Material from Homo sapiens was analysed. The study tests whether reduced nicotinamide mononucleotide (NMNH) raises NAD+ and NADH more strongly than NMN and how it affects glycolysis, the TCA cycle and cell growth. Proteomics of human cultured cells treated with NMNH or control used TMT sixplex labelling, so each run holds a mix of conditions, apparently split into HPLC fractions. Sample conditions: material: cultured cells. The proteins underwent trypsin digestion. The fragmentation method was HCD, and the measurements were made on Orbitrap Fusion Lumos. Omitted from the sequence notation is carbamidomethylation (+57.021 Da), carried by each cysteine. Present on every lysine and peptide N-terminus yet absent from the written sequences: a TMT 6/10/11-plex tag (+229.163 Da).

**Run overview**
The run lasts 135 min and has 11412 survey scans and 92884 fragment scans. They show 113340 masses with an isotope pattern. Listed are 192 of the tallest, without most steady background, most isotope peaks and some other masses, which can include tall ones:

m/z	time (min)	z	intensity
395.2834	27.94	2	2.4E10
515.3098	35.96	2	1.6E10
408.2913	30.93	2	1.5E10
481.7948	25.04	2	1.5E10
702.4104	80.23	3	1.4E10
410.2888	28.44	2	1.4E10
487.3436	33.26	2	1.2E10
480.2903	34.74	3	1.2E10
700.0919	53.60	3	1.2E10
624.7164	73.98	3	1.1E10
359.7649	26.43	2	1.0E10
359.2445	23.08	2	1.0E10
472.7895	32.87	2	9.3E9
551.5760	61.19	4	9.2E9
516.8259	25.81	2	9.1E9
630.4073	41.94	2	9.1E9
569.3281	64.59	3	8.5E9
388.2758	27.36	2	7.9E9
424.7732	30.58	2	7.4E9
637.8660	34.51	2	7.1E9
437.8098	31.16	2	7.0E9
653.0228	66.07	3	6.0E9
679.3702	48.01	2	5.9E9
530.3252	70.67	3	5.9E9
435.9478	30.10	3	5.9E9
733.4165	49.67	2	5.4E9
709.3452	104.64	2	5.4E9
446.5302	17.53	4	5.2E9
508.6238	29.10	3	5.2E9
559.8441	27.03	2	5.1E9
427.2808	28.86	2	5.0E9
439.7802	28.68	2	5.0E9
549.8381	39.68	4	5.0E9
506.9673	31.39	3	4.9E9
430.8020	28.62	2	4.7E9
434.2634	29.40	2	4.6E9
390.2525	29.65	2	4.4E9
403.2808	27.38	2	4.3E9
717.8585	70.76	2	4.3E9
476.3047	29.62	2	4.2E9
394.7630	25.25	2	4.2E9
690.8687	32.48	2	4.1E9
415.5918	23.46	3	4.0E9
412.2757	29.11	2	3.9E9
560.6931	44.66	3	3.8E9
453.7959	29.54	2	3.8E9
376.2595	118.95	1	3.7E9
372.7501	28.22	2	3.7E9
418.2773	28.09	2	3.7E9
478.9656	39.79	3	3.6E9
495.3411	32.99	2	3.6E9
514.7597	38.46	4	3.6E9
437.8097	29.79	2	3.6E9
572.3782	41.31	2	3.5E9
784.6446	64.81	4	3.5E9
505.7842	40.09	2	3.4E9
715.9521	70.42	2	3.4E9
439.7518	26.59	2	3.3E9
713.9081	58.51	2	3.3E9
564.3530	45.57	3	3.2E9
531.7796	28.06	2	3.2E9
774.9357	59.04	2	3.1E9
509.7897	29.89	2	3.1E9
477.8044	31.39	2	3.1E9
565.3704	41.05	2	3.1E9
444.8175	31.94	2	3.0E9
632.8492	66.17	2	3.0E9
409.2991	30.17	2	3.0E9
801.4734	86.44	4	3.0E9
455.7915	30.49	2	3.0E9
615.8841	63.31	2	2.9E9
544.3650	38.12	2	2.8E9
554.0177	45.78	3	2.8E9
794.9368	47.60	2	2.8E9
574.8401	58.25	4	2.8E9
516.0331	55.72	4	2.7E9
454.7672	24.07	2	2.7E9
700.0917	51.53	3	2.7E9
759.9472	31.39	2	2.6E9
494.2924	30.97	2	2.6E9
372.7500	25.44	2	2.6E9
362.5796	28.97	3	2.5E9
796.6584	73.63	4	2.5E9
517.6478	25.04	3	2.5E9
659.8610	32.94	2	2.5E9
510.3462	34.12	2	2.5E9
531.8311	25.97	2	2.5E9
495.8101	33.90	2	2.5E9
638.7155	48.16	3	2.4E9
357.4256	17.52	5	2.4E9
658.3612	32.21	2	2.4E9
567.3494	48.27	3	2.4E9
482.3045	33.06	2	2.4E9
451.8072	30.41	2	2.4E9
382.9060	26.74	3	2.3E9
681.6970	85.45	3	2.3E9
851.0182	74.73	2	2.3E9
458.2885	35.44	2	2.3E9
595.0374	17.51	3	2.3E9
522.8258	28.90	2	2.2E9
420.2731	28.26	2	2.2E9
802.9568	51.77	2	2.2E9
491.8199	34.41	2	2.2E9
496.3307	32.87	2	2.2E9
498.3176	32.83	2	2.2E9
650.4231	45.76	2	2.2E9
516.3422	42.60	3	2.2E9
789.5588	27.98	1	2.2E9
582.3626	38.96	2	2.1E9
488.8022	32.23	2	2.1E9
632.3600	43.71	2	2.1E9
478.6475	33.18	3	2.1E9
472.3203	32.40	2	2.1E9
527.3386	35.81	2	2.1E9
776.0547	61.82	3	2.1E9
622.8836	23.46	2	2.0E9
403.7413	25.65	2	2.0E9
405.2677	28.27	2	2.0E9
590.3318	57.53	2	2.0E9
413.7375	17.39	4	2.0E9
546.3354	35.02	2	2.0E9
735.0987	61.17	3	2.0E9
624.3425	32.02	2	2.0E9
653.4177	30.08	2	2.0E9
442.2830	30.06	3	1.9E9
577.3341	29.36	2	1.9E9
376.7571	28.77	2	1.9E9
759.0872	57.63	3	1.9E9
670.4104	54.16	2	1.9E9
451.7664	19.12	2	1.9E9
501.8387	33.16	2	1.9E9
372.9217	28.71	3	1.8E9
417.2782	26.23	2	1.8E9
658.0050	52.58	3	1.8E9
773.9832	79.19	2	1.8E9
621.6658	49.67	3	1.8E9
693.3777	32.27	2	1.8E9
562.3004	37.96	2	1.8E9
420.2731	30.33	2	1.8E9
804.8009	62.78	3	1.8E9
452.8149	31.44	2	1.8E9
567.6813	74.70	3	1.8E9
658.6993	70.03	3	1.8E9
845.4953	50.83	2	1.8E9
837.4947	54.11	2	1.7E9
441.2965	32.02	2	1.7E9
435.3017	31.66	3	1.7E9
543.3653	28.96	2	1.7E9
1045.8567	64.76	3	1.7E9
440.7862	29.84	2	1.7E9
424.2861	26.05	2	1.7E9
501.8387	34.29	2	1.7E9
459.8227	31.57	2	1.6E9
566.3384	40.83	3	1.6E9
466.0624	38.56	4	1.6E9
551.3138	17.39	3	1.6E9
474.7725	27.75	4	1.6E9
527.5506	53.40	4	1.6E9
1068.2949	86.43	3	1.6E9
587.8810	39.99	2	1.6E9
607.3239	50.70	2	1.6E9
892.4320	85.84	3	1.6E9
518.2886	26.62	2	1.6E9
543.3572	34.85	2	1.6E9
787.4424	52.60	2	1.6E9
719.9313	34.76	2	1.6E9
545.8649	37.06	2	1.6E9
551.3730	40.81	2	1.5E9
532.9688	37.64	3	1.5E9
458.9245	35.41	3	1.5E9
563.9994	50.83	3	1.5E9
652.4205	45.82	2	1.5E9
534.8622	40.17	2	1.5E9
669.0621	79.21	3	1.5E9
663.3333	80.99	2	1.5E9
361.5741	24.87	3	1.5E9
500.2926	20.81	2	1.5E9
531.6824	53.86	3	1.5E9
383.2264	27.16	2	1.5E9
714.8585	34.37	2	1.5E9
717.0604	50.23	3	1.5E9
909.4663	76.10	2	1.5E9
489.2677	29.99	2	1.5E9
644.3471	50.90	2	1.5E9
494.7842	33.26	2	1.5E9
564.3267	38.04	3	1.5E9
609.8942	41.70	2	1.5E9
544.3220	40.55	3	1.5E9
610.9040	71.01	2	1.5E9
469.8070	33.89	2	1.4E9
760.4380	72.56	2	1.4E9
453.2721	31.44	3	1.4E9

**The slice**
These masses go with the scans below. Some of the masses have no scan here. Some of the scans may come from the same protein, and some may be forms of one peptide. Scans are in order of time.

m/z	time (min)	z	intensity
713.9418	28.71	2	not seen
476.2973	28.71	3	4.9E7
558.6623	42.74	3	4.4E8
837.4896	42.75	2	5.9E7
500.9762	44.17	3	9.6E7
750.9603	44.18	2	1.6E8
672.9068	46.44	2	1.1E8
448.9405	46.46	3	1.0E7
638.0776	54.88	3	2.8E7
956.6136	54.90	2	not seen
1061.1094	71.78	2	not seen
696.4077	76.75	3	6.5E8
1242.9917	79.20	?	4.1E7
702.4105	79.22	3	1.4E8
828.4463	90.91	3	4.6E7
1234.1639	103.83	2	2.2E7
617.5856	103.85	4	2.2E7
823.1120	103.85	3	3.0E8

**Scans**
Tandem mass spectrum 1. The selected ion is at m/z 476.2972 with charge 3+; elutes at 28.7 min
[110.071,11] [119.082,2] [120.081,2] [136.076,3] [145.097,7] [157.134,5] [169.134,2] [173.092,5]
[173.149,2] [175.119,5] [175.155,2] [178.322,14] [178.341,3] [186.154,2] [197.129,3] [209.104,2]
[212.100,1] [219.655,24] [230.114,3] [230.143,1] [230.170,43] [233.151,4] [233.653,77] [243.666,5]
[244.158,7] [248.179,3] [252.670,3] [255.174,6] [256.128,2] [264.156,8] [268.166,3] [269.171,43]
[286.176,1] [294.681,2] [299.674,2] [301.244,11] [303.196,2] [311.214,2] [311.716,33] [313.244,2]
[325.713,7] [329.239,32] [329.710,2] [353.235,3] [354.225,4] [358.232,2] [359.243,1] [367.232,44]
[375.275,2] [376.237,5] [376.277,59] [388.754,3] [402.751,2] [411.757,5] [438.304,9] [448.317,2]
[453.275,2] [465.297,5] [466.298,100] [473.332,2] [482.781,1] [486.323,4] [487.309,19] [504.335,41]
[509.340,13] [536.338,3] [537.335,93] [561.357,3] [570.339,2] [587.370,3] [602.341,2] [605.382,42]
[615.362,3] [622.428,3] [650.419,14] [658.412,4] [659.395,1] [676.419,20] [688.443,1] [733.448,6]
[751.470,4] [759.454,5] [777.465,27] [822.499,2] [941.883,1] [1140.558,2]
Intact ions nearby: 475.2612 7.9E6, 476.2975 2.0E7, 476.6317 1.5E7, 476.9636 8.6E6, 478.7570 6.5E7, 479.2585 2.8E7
Proposed sequence: VHAITATQK
Conf.: confident
Fragment assignments:
imm. H 110.07
int. TA-CO 145.10
int. TA 173.09
int. HA 209.10
int. TQ 230.11
cleaved tag 230.17
b2^2+ 233.65
y2-NH3^2+ 244.16
y2^2+ 252.67
int. AIT-H2O 268.17
b3^2+ 269.17
int. AIT 286.18
y3-NH3^2+ 294.68
a1 301.24
y3^2+ 303.20
b4^2+ 325.71
b1 329.24
y4-H2O^2+ 329.71
b5-H2O^2+ 367.23
b5^2+ 376.24
y1 376.28
b6-H2O^2+ 402.75
b6^2+ 411.76
a2 438.30
b7-H2O^2+ 453.28
b2 466.30
y2-H2O 486.32
y2-NH3 487.31
y2 504.34
a3 509.34
b3 537.34
y3-H2O 587.37
y3 605.38
a4 622.43
b4 650.42
y4-H2O 658.41
y4-NH3 659.40
y4 676.42
b5 751.47
y5-H2O 759.45
y5 777.47
b6 822.50

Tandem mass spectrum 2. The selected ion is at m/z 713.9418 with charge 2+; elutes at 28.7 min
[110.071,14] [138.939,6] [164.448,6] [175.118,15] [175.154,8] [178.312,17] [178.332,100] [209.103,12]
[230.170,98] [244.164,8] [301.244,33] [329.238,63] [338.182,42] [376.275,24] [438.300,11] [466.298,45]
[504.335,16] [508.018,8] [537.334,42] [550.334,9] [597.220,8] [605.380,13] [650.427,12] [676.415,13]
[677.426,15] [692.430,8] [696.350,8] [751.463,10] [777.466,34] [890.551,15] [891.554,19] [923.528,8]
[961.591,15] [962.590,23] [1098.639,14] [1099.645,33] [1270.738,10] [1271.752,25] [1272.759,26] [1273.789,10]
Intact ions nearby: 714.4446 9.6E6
The same neutral mass as scan 1, at another charge and at about the same time. The peaks in common include scan 1's b3, b4, b5, y1, y2, y3, y4 and y5.
Proposed sequence: VHAITATQK
Conf.: confident
Fragment assignments:
imm. H 110.07
int. HA 209.10
cleaved tag 230.17
a1 301.24
b1 329.24
y1 376.28
a2 438.30
b2 466.30
y2 504.34
b3 537.33
y3 605.38
b4 650.43
y4 676.42
b5 751.46
y5 777.47
y6 890.55
y7 961.59
y8 1098.64

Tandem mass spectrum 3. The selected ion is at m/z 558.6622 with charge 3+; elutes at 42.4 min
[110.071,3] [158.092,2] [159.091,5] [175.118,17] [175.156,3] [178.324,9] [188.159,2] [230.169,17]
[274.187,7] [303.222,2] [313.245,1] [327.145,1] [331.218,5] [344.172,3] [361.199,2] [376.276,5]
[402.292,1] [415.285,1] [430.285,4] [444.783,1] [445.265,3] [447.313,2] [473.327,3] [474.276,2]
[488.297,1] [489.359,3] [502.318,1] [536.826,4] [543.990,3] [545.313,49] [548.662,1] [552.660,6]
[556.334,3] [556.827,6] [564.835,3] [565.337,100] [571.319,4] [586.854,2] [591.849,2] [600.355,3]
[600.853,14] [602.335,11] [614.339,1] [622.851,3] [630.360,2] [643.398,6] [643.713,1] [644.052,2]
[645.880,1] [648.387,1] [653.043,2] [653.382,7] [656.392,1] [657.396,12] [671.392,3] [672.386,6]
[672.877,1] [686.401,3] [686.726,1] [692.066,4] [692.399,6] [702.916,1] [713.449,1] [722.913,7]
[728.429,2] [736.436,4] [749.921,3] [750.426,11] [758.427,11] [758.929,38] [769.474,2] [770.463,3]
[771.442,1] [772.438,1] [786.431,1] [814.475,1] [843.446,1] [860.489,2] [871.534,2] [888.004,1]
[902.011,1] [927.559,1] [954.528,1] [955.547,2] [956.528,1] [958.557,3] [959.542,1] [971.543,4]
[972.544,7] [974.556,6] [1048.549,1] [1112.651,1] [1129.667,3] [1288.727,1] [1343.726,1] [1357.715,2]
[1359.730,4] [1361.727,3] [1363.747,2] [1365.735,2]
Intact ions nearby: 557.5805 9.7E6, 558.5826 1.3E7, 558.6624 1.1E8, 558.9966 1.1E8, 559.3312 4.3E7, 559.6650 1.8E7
Proposed sequence: TVDGPSGKLWR
Conf.: confident
Fragment assignments:
y1-NH3 158.09
imm. W 159.09
y1 175.12
cleaved tag 230.17
a1 303.22
b1 331.22
y2-NH3 344.17
y2 361.20
a2 402.29
int. GK 415.29
b2 430.29
y5^2+ 444.78
y6^2+ 488.30
int. SGK 502.32
y7^2+ 536.83
b3 545.31
precursor-H2O^3+ 552.66
y8-H2O^2+ 556.33
y8-NH3^2+ 556.83
y8^2+ 565.34
b8-H2O^2+ 591.85
b8^2+ 600.85
b4 602.34
y9-NH3^2+ 614.34
y9^2+ 622.85
b9-H2O^2+ 648.39
b9^2+ 657.40
y10^2+ 672.39
b7 843.45
y5-NH3 871.53
y6-NH3 958.56
y8-NH3 1112.65
y8 1129.67

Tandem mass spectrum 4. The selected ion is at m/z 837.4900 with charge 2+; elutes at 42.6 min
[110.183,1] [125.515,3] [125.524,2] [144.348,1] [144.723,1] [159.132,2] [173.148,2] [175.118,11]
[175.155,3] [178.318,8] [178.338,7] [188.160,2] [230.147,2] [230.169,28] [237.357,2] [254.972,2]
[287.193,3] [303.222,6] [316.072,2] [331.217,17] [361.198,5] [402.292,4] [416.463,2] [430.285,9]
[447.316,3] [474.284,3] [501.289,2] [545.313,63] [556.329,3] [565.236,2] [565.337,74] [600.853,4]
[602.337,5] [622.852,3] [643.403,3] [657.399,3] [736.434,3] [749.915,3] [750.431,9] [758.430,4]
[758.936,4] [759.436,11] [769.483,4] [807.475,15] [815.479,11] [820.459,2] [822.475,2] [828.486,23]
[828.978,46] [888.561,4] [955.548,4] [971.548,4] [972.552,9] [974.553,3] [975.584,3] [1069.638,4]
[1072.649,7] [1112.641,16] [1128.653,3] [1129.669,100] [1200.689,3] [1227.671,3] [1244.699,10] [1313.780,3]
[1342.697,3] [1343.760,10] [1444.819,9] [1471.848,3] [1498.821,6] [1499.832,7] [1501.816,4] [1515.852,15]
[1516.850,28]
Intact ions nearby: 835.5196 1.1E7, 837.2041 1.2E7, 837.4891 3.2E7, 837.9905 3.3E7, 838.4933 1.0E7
The same neutral mass as scan 3, in a different charge state and at about the same time. Shared peaks include that scan's b4, b8^2+, b9^2+, y1, y2, y8, y8^2+ and y9^2+.
Proposed sequence: TVDGPSGKLWR
Conf.: confident
Fragment assignments:
y1 175.12
cleaved tag 230.17
a1 303.22
b1 331.22
y2 361.20
a2 402.29
b2 430.29
y3 474.28
b3 545.31
y8-H2O^2+ 556.33
y8^2+ 565.34
b8^2+ 600.85
b4 602.34
y9^2+ 622.85
b9^2+ 657.40
b10^2+ 750.43
precursor-H2O^2+ 828.49
precursor-NH3^2+ 828.98
y5 888.56
y6 975.58
y7 1072.65
y8-NH3 1112.64
y8 1129.67
b8 1200.69
y9-NH3 1227.67
y9 1244.70
b9 1313.78
y10 1343.76

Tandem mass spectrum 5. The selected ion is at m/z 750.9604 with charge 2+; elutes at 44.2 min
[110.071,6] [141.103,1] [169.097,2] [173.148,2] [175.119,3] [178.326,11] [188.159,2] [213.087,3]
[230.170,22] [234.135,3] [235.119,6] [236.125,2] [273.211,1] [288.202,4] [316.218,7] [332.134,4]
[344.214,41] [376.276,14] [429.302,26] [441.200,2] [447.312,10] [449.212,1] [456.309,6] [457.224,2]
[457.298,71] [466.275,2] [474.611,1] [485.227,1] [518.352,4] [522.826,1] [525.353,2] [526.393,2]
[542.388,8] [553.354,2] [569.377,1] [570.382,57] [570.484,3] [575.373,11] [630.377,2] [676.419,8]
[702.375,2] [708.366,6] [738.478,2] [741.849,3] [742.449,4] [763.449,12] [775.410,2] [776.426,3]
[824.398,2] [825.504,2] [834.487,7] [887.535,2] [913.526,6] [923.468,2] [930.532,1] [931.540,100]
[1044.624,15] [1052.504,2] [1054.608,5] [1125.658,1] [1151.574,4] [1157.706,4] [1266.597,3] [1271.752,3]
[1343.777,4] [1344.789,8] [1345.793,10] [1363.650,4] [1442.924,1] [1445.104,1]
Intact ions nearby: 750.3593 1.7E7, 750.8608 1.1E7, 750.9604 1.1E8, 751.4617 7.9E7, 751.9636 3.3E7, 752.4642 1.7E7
Proposed sequence: NIIPASTGAAK
Conf.: confident
Fragment assignments:
int. PA-CO 141.10
int. PA 169.10
cleaved tag 230.17
a1 316.22
b1 344.21
y1 376.28
a2 429.30
y2 447.31
b2 457.30
y8^2+ 466.28
y3 518.35
a3 542.39
b3-NH3 553.35
b3 570.38
y4 575.37
y5 676.42
b5 738.48
precursor-NH3^2+ 742.45
y6 763.45
b6 825.50
y7 834.49
y8-H2O 913.53
y8 931.54
y9 1044.62
b9 1054.61
b10 1125.66
y10 1157.71

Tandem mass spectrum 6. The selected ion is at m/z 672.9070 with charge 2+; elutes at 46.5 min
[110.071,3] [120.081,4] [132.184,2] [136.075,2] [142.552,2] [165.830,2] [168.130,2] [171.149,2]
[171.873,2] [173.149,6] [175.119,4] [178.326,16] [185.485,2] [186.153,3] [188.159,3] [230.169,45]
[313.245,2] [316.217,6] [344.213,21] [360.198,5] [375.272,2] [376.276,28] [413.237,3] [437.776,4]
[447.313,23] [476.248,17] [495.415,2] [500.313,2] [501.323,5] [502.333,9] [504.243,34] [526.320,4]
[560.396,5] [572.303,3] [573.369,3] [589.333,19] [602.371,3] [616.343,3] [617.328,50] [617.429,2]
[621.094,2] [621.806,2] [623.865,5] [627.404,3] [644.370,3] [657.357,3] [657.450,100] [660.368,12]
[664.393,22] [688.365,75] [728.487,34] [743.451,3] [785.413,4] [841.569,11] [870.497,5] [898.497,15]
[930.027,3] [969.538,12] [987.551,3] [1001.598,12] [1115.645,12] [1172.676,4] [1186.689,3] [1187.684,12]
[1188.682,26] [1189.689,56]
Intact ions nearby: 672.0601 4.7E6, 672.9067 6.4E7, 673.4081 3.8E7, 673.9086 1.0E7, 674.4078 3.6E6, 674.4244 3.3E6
Proposed sequence: NCLAPLAK
Conf.: confident
Fragment assignments:
cleaved tag 230.17
a1 316.22
b1 344.21
y1 376.28
y2 447.31
a2 476.25
b2 504.24
y3 560.40
a3 589.33
b3 617.33
y4 657.45
a4 660.37
precursor-NH3^2+ 664.39
b4 688.37
y5 728.49
b5 785.41
y6 841.57
b6 898.50
b7 969.54
y7 1001.60

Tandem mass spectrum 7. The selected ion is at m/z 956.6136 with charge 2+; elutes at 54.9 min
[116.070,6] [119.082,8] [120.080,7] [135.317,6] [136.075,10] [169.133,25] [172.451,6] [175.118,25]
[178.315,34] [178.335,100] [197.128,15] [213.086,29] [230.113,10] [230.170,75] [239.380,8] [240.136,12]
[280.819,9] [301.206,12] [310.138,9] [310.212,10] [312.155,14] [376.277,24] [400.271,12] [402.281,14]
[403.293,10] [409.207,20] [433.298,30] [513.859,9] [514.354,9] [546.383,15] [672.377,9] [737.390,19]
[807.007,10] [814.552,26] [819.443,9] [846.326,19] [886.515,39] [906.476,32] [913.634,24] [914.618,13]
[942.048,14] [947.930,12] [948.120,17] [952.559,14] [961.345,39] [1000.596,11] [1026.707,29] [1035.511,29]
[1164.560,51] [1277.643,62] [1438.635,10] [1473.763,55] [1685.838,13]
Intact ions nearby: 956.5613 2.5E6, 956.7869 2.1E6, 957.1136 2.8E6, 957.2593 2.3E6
Proposed sequence: AVGKVIPELNGK
Conf.: fairly confident
Fragment assignments:
cleaved tag 230.17
b1 301.21
y1 376.28
b2 400.27
y2 433.30
b6^2+ 513.86
b4 814.55
y6 886.52
b5 913.63
b6 1026.71

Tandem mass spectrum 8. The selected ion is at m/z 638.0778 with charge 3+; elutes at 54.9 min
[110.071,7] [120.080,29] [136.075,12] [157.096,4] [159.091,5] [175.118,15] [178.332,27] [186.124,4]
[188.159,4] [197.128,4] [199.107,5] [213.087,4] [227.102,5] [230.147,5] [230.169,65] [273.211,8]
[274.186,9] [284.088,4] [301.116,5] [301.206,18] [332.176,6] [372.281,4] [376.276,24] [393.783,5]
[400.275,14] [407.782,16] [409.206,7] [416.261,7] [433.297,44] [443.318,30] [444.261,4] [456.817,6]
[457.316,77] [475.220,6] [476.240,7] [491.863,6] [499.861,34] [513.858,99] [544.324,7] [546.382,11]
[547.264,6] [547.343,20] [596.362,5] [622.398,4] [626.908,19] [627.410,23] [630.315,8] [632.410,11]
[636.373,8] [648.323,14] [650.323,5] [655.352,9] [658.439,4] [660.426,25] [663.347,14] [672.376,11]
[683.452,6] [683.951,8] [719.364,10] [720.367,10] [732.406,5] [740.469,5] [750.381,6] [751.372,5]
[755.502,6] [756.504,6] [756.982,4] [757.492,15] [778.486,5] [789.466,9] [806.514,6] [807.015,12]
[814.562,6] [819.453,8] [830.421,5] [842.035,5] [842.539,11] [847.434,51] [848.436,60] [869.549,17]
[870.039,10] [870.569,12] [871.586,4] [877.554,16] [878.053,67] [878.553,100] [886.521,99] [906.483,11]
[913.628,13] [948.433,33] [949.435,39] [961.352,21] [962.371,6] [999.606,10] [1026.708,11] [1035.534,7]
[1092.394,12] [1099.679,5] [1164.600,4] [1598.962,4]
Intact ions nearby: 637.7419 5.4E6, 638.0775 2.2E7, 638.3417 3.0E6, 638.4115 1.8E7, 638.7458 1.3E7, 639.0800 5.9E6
The same neutral mass as scan 7, in a different charge state and at about the same time. Recurring here: that scan's b2, b4, b5, b6, b6^2+, y1, y2 and y6.
Proposed sequence: AVGKVIPELNGK
Conf.: confident
Fragment assignments:
cleaved tag 230.17
a1 273.21
b1 301.21
a2 372.28
y1 376.28
b2 400.28
b4^2+ 407.78
y2 433.30
b5^2+ 457.32
b6^2+ 513.86
y3 547.34
b8^2+ 626.91
b8^2+ 13C 627.41
precursor-NH3^3+ 632.41
y4 660.43
b9^2+ 683.45
b9^2+ 13C 683.95
b10^2+ 740.47
y10^2+ 756.98
y5 789.47
y11^2+ 806.51
b4 814.56
y6 886.52
b5 913.63
y7 999.61
b6 1026.71

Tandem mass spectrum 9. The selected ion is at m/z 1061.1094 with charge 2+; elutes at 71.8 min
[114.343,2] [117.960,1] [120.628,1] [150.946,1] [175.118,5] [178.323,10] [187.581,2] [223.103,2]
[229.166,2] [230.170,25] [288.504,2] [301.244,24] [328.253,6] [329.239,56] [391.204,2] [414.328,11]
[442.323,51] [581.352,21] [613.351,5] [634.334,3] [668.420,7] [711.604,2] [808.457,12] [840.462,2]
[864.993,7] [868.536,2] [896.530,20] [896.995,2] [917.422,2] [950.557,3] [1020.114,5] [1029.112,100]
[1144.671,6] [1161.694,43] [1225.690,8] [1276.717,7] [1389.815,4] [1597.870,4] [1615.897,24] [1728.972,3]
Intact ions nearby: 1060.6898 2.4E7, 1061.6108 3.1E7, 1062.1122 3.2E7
Proposed sequence: VIPELN(+0.98)GKLTGM(+15.99)AFR
Conf.: leaning
Fragment assignments:
y1 175.12
cleaved tag 230.17
a1 301.24
b1 329.24
a2 414.33
b2 442.32
y9-CH4SO^2+ 581.35
y9^2+ 613.35
y6-CH4SO 634.33
b4 668.42
y13-CH4SO^2+ 808.46
y13^2+ 840.46
b12^2+ 864.99
a6 868.54
b6 896.53
y14^2+ 897.00
precursor-CH4SO^2+ 1029.11
y9-CH4SO 1161.69
y9 1225.69
y10-CH4SO 1276.72
y13-CH4SO 1615.90

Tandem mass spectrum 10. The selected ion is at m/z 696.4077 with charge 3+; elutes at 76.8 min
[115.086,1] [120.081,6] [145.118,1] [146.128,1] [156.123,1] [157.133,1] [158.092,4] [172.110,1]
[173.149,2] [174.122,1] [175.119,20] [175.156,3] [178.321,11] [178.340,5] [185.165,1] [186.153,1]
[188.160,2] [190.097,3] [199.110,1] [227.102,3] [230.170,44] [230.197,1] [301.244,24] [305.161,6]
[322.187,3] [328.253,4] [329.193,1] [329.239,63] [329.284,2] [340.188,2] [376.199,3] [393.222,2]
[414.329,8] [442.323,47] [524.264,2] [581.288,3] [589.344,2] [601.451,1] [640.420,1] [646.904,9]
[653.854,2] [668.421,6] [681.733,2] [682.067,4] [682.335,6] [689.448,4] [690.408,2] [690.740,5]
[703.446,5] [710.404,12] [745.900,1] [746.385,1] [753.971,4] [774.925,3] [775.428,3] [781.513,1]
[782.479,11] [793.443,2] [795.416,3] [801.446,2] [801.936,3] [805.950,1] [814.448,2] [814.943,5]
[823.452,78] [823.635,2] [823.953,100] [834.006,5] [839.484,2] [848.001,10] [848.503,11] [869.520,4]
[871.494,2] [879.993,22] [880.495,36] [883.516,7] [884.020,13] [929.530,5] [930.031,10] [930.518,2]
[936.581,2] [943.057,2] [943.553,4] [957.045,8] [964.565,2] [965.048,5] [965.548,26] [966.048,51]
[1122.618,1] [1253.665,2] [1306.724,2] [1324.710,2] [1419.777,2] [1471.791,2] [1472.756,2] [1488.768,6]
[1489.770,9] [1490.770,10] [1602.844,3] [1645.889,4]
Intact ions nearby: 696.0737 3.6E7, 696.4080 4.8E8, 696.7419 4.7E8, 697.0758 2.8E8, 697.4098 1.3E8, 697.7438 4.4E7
Proposed sequence: VIPELN(-17.03)GKLTGMAFR
Conf.: leaning
Fragment assignments:
imm. F 120.08
y1-NH3 158.09
y1 175.12
int. PE-CO 199.11
int. PE 227.10
cleaved tag 230.17
a1 301.24
y2-NH3 305.16
y2 322.19
b1 329.24
int. IPE 340.19
y3-NH3 376.20
y3 393.22
a2 414.33
b2 442.32
y4 524.26
y5 581.29
a4 640.42
b8^2+ 646.90
y10^2+ 653.85
b4 668.42
y6 682.34
precursor-H2O^3+ 690.41
precursor-NH3^3+ 690.74
b9^2+ 703.45
y11^2+ 710.40
b10^2+ 753.97
y12^2+ 774.93
y12^2+ 13C 775.43
b5 781.51
b11^2+ 782.48
y7 795.42
y13-H2O^2+ 814.45
y13-NH3^2+ 814.94
y13^2+ 823.45
y13^2+ 13C 823.95
b12-NH3^2+ 839.48
b12^2+ 848.00
b12^2+ 13C 848.50
y14^2+ 879.99
y14^2+ 13C 880.50
b13^2+ 883.52
b13^2+ 13C 884.02
b14^2+ 957.05
y10 1306.72
y13 1645.89

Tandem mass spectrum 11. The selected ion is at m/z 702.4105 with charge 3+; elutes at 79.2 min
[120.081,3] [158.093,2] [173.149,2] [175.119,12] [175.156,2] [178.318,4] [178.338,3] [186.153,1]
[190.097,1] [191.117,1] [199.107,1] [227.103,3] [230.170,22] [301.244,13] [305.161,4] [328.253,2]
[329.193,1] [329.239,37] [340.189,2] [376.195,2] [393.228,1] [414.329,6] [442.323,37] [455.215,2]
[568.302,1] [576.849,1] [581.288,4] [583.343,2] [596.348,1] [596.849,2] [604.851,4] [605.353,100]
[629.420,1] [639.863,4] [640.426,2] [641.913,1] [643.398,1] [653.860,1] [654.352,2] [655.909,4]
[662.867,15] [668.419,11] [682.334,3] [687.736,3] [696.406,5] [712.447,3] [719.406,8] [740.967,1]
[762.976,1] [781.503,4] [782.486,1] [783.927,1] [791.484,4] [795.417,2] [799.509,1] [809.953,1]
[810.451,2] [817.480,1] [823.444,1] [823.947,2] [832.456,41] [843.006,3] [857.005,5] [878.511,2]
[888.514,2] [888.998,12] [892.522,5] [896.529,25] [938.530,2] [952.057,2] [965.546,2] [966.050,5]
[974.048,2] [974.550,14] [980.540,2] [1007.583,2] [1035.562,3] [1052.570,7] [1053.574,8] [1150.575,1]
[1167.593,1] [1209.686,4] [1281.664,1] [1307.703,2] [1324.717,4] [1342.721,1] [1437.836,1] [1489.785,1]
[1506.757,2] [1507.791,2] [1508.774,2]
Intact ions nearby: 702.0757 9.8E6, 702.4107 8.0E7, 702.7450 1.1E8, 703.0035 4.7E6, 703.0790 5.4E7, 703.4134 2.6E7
Proposed sequence: VIPELN(+0.98)GKLTGMAFR
Conf.: confident
Fragment assignments:
imm. F 120.08
y1-NH3 158.09
y1 175.12
int. PE-CO 199.11
int. PE 227.10
cleaved tag 230.17
a1 301.24
y2-NH3 305.16
b1 329.24
int. IPE 340.19
y3-NH3 376.20
y3 393.23
a2 414.33
b2 442.32
int. PELN(+0.98) 455.22
y8^2+ 576.85
y5 581.29
y9-H2O^2+ 596.35
y9-H2O^2+ 13C 596.85
y9^2+ 605.35
int. GKLT 629.42
a4 640.43
int. LN(+0.98)GK 643.40
y10-H2O^2+ 653.86
y10-NH3^2+ 654.35
b8^2+ 655.91
y10^2+ 662.87
b4 668.42
y6 682.33
precursor-H2O^3+ 696.41
b9^2+ 712.45
y11^2+ 719.41
b10^2+ 762.98
b5 781.50
b11-H2O^2+ 782.49
y12^2+ 783.93
b11^2+ 791.48
y7 795.42
y13-H2O^2+ 823.44
y13-NH3^2+ 823.95
y13^2+ 832.46
b12^2+ 857.01
b6-H2O 878.51
y14^2+ 889.00
b13^2+ 892.52
b6 896.53
b14^2+ 966.05
y9 1209.69
y10-NH3 1307.70
y10 1324.72

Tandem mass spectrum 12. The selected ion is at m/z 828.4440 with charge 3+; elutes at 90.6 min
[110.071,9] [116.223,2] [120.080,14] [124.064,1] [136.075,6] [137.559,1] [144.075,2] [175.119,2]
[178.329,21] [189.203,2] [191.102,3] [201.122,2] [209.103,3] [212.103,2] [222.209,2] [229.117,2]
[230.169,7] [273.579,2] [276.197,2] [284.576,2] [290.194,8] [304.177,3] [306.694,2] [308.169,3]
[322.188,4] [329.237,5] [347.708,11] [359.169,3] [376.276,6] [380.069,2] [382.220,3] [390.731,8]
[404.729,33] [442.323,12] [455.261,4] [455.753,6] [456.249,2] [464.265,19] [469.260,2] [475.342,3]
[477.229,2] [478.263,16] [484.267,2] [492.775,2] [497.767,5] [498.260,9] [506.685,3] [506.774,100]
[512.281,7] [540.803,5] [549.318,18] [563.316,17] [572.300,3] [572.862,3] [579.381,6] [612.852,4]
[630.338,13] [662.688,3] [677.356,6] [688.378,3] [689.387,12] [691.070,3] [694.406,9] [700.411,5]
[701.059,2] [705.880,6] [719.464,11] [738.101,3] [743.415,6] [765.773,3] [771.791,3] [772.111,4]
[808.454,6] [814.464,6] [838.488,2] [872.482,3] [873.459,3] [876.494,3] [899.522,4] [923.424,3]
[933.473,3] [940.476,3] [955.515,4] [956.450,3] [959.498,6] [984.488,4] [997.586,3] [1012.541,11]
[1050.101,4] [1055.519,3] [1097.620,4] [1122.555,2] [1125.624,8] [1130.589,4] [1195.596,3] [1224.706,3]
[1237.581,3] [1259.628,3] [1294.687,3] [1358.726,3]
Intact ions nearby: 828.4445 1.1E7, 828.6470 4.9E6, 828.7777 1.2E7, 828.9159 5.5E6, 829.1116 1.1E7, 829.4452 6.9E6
Proposed sequence: VIHDNFGIVEGLM(+15.99)TTVHAITA
Conf.: confident
Fragment assignments:
imm. H 110.07
imm. F 120.08
y2 191.10
int. TV 201.12
int. HA 209.10
int. VE 229.12
cleaved tag 230.17
b3^2+ 290.19
int. VHA 308.17
int. HAI 322.19
b1 329.24
b4^2+ 347.71
b5^2+ 404.73
b2 442.32
b6-H2O^2+ 469.26
b6^2+ 478.26
b7-H2O^2+ 497.77
b7-NH3^2+ 498.26
b7^2+ 506.77
y5 512.28
b8^2+ 563.32
b3 579.38
b9^2+ 612.85
b4 694.41
b11^2+ 705.88
b5 808.45
b6 955.52
b7 1012.54
b8 1125.62
y11 1130.59
y12 1259.63

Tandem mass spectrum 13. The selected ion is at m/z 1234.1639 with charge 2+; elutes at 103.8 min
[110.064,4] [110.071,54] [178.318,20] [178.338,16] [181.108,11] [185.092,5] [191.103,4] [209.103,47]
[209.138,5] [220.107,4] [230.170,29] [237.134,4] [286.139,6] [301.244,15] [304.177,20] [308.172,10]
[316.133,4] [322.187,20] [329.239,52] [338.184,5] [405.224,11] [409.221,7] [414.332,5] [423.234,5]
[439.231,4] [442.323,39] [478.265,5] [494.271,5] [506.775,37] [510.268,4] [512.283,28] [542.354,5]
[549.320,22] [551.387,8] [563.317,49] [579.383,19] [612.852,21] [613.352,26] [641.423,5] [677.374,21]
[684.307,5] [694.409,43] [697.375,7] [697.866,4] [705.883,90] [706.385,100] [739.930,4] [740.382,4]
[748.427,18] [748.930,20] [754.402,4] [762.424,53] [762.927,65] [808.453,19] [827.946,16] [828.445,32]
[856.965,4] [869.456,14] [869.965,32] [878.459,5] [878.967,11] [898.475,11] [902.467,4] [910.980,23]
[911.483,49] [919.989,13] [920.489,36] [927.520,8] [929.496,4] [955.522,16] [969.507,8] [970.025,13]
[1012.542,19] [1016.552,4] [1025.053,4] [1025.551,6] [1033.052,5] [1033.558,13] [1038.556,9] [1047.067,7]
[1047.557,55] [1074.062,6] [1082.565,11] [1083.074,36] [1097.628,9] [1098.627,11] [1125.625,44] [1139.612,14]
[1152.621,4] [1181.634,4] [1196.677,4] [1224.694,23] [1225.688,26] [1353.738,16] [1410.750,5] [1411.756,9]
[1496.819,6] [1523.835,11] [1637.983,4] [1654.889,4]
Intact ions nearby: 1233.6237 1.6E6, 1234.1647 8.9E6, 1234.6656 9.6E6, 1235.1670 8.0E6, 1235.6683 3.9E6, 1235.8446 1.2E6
Against scan 12, this peptide measures about 16.00 Da lighter. The peaks in common include scan 12's b4, b5, b6, b7, b8, b11^2+, y2 and y5.
Proposed sequence: VIHDNFGIVEGLMTTVHAITA
Conf.: confident
Fragment assignments:
imm. H 110.07
int. HA-CO 181.11
y2 191.10
int. HA 209.10
int. VH-CO 209.14
cleaved tag 230.17
int. VH 237.13
int. VEG 286.14
a1 301.24
int. VHA 308.17
int. HAI 322.19
b1 329.24
int. TVH 338.18
int. TVHA 409.22
a2 414.33
int. HAIT 423.23
int. TTVH 439.23
b2 442.32
y5-H2O 494.27
y5 512.28
a3 551.39
b3 579.38
b10^2+ 677.37
b4 694.41
b11-NH3^2+ 697.38
b11^2+ 705.88
b11^2+ 13C 706.39
b12^2+ 762.42
b12^2+ 13C 762.93
b5 808.45
b13^2+ 827.95
b13^2+ 13C 828.45
b14-H2O^2+ 869.46
b14-NH3^2+ 869.97
b15-H2O^2+ 919.99
b15-NH3^2+ 920.49
a6 927.52
b6 955.52
b7 1012.54
b17^2+ 1047.07
b18-NH3^2+ 1074.06
a8 1097.63
a8 13C 1098.63
b8 1125.63
b9 1224.69
b9 13C 1225.69
b10 1353.74
b11 1410.75
b12 1523.84
b13 1654.89

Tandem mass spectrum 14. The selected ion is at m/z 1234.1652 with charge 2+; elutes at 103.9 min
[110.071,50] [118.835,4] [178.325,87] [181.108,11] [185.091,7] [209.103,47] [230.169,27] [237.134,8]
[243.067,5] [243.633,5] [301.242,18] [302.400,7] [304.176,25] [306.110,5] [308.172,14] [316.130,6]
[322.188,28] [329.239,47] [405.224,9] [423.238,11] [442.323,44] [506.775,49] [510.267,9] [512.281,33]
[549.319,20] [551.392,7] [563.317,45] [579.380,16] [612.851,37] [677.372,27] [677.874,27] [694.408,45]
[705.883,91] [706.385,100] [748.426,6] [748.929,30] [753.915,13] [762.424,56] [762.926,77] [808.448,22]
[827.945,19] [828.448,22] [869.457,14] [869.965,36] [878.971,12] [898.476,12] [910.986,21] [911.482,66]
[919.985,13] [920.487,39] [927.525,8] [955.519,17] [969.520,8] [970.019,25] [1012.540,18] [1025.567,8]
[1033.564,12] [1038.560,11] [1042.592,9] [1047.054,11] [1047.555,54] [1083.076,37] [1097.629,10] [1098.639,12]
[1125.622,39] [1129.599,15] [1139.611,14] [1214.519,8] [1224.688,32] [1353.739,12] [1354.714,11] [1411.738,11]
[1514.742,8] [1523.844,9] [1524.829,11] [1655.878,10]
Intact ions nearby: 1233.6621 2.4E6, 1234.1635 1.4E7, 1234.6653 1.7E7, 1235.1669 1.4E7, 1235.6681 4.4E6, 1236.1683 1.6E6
Same precursor as scan 13 and at about the same time. Recurring here: that scan's b10, b10^2+, b11^2+, b12, b12^2+, b13^2+, b17^2+ and y5.
Proposed sequence: VIHDNFGIVEGLMTTVHAITA
Conf.: confident
Fragment assignments:
imm. H 110.07
int. HA-CO 181.11
int. HA 209.10
cleaved tag 230.17
int. VH 237.13
a1 301.24
int. VHA 308.17
int. HAI 322.19
b1 329.24
int. HAIT 423.24
b2 442.32
y5 512.28
a3 551.39
b3 579.38
b10^2+ 677.37
b10^2+ 13C 677.87
b4 694.41
b11^2+ 705.88
b11^2+ 13C 706.39
b12-NH3^2+ 753.92
b12^2+ 762.42
b12^2+ 13C 762.93
b5 808.45
b13^2+ 827.95
b13^2+ 13C 828.45
b14-H2O^2+ 869.46
b15-H2O^2+ 919.99
b15-NH3^2+ 920.49
a6 927.53
b6 955.52
b16-H2O^2+ 969.52
b16-NH3^2+ 970.02
b7 1012.54
b17^2+ 1047.05
a8 1097.63
a8 13C 1098.64
b8 1125.62
b9 1224.69
b10 1353.74
b12 1523.84

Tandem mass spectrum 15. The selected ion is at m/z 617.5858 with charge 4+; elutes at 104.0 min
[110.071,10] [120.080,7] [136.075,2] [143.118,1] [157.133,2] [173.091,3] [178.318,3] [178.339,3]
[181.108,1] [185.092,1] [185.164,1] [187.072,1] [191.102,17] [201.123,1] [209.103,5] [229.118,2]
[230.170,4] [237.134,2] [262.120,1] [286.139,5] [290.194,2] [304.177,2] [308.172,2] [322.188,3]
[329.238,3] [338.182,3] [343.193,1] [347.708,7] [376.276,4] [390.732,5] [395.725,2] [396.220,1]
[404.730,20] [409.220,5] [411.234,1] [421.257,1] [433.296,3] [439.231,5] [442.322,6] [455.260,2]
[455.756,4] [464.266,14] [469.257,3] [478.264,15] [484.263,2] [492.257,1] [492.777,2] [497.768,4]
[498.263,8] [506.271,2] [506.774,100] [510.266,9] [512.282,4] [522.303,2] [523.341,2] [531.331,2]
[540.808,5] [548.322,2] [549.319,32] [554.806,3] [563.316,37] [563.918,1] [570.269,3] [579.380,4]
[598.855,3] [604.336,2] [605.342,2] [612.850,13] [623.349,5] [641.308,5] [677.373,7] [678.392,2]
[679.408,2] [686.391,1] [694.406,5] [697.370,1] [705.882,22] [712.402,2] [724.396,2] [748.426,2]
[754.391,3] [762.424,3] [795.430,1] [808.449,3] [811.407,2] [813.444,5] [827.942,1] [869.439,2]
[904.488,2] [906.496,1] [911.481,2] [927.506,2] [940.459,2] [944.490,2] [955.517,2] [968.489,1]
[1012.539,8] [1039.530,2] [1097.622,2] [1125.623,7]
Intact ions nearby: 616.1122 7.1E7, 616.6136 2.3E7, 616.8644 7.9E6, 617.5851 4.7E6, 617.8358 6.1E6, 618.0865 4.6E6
The same neutral mass as scan 13, in a different charge state and at about the same time. Recurring here: scan 13's b7, b8, b10^2+, b11^2+, b12^2+, b13^2+, y2 and y5.
Proposed sequence: VIHDNFGIVEGLMTTVHAITA
Conf.: confident
Fragment assignments:
imm. H 110.07
imm. F 120.08
y2-H2O 173.09
int. HA-CO 181.11
int. EG 187.07
y2 191.10
int. TV 201.12
int. HA 209.10
int. VE 229.12
cleaved tag 230.17
int. VH 237.13
int. NF 262.12
int. VEG 286.14
b3^2+ 290.19
int. VHA 308.17
int. HAI 322.19
b1 329.24
int. TVH 338.18
b4^2+ 347.71
b5-H2O^2+ 395.73
b5-NH3^2+ 396.22
b5^2+ 404.73
int. TVHA 409.22
int. VHAI 421.26
int. TTVH 439.23
b2 442.32
b6-H2O^2+ 469.26
b6^2+ 478.26
b7-H2O^2+ 497.77
b7-NH3^2+ 498.26
b7^2+ 506.77
y5 512.28
b8-NH3^2+ 554.81
b8^2+ 563.32
b3 579.38
b9-NH3^2+ 604.34
b9^2+ 612.85
b10^2+ 677.37
b4 694.41
b11-NH3^2+ 697.37
b11^2+ 705.88
y7 712.40
b12^2+ 762.42
y8-H2O 795.43
b5 808.45
y8 813.44
b13^2+ 827.94
y9 944.49
b6 955.52
b7 1012.54
b8 1125.62

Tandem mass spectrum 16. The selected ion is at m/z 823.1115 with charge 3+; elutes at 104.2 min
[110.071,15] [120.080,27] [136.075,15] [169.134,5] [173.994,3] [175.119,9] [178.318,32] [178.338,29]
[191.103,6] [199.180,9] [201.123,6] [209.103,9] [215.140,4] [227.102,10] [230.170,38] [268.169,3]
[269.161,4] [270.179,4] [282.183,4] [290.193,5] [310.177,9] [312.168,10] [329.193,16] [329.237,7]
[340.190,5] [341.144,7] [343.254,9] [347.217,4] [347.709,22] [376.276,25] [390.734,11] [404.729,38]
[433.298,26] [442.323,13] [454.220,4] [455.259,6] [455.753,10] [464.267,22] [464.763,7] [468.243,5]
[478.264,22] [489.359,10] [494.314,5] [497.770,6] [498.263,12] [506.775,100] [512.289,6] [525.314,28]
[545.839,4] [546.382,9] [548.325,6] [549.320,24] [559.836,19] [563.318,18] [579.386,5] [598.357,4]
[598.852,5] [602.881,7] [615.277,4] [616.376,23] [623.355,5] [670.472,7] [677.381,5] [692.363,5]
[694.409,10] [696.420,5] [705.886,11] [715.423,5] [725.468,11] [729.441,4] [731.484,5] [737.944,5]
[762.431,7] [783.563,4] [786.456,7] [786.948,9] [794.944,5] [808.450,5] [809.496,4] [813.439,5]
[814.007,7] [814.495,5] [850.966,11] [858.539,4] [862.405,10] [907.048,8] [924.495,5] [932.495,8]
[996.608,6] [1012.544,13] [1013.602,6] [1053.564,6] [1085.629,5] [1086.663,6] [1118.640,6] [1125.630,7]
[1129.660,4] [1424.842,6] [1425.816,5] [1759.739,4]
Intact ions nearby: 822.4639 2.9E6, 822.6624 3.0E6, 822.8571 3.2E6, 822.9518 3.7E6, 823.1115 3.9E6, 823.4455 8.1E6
The same neutral mass as scan 13, in a different charge state and at about the same time. Recurring here: that scan's b5, b7, b8, b10^2+, b11^2+, b12^2+, y2 and y5.
Proposed sequence: VIHDNFGIVEGLMTTVHAITA
Conf.: confident
Fragment assignments:
imm. H 110.07
imm. F 120.08
y2 191.10
cleaved tag 230.17
b3^2+ 290.19
b1 329.24
b4^2+ 347.71
b5^2+ 404.73
b2 442.32
b6^2+ 478.26
b7-H2O^2+ 497.77
b7-NH3^2+ 498.26
b7^2+ 506.78
y5 512.29
b8^2+ 563.32
b3 579.39
b10^2+ 677.38
b4 694.41
b11^2+ 705.89
b12^2+ 762.43
b5 808.45
y8 813.44
b7 1012.54
b8 1125.63

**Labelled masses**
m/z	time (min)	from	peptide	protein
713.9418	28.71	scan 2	VHAITATQK	GAPDH
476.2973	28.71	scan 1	VHAITATQK	GAPDH
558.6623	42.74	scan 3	TVDGPSGKLWR	GAPDH
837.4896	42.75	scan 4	TVDGPSGKLWR	GAPDH
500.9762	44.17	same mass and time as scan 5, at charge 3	NIIPASTGAAK	GAPDH (or a close relative)
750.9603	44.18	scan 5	NIIPASTGAAK	GAPDH (or a close relative)
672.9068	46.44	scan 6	NCLAPLAK	GAPDH (or a close relative)
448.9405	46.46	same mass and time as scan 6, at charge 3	NCLAPLAK	GAPDH (or a close relative)
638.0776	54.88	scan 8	AVGKVIPELNGK	GAPDH
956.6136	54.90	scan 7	AVGKVIPELNGK	GAPDH
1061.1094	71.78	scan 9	VIPELN(+0.98)GKLTGM(+15.99)AFR (uncertain)	GAPDH, if the peptide is right
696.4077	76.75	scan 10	VIPELN(-17.03)GKLTGMAFR (uncertain)	GAPDH, if the peptide is right
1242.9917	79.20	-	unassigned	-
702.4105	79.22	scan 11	VIPELN(+0.98)GKLTGMAFR	GAPDH
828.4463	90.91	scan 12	VIHDNFGIVEGLM(+15.99)TTVHAITA	GAPDH
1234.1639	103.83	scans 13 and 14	VIHDNFGIVEGLMTTVHAITA	GAPDH
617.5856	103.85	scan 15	VIHDNFGIVEGLMTTVHAITA	GAPDH
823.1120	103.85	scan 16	VIHDNFGIVEGLMTTVHAITA	GAPDH

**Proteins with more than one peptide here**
- Scans 1, 2, 3, 4, 5, 6, 7, 8, 11, 12, 13, 14, 15 and 16: 7 peptides of Glyceraldehyde-3-phosphate dehydrogenase (GAPDH, P04406). These scans cover residues 155-197 and 205-234 of its 335 residues. 2 of the peptides could also come from a close relative. Scans 9 and 10 may belong here too.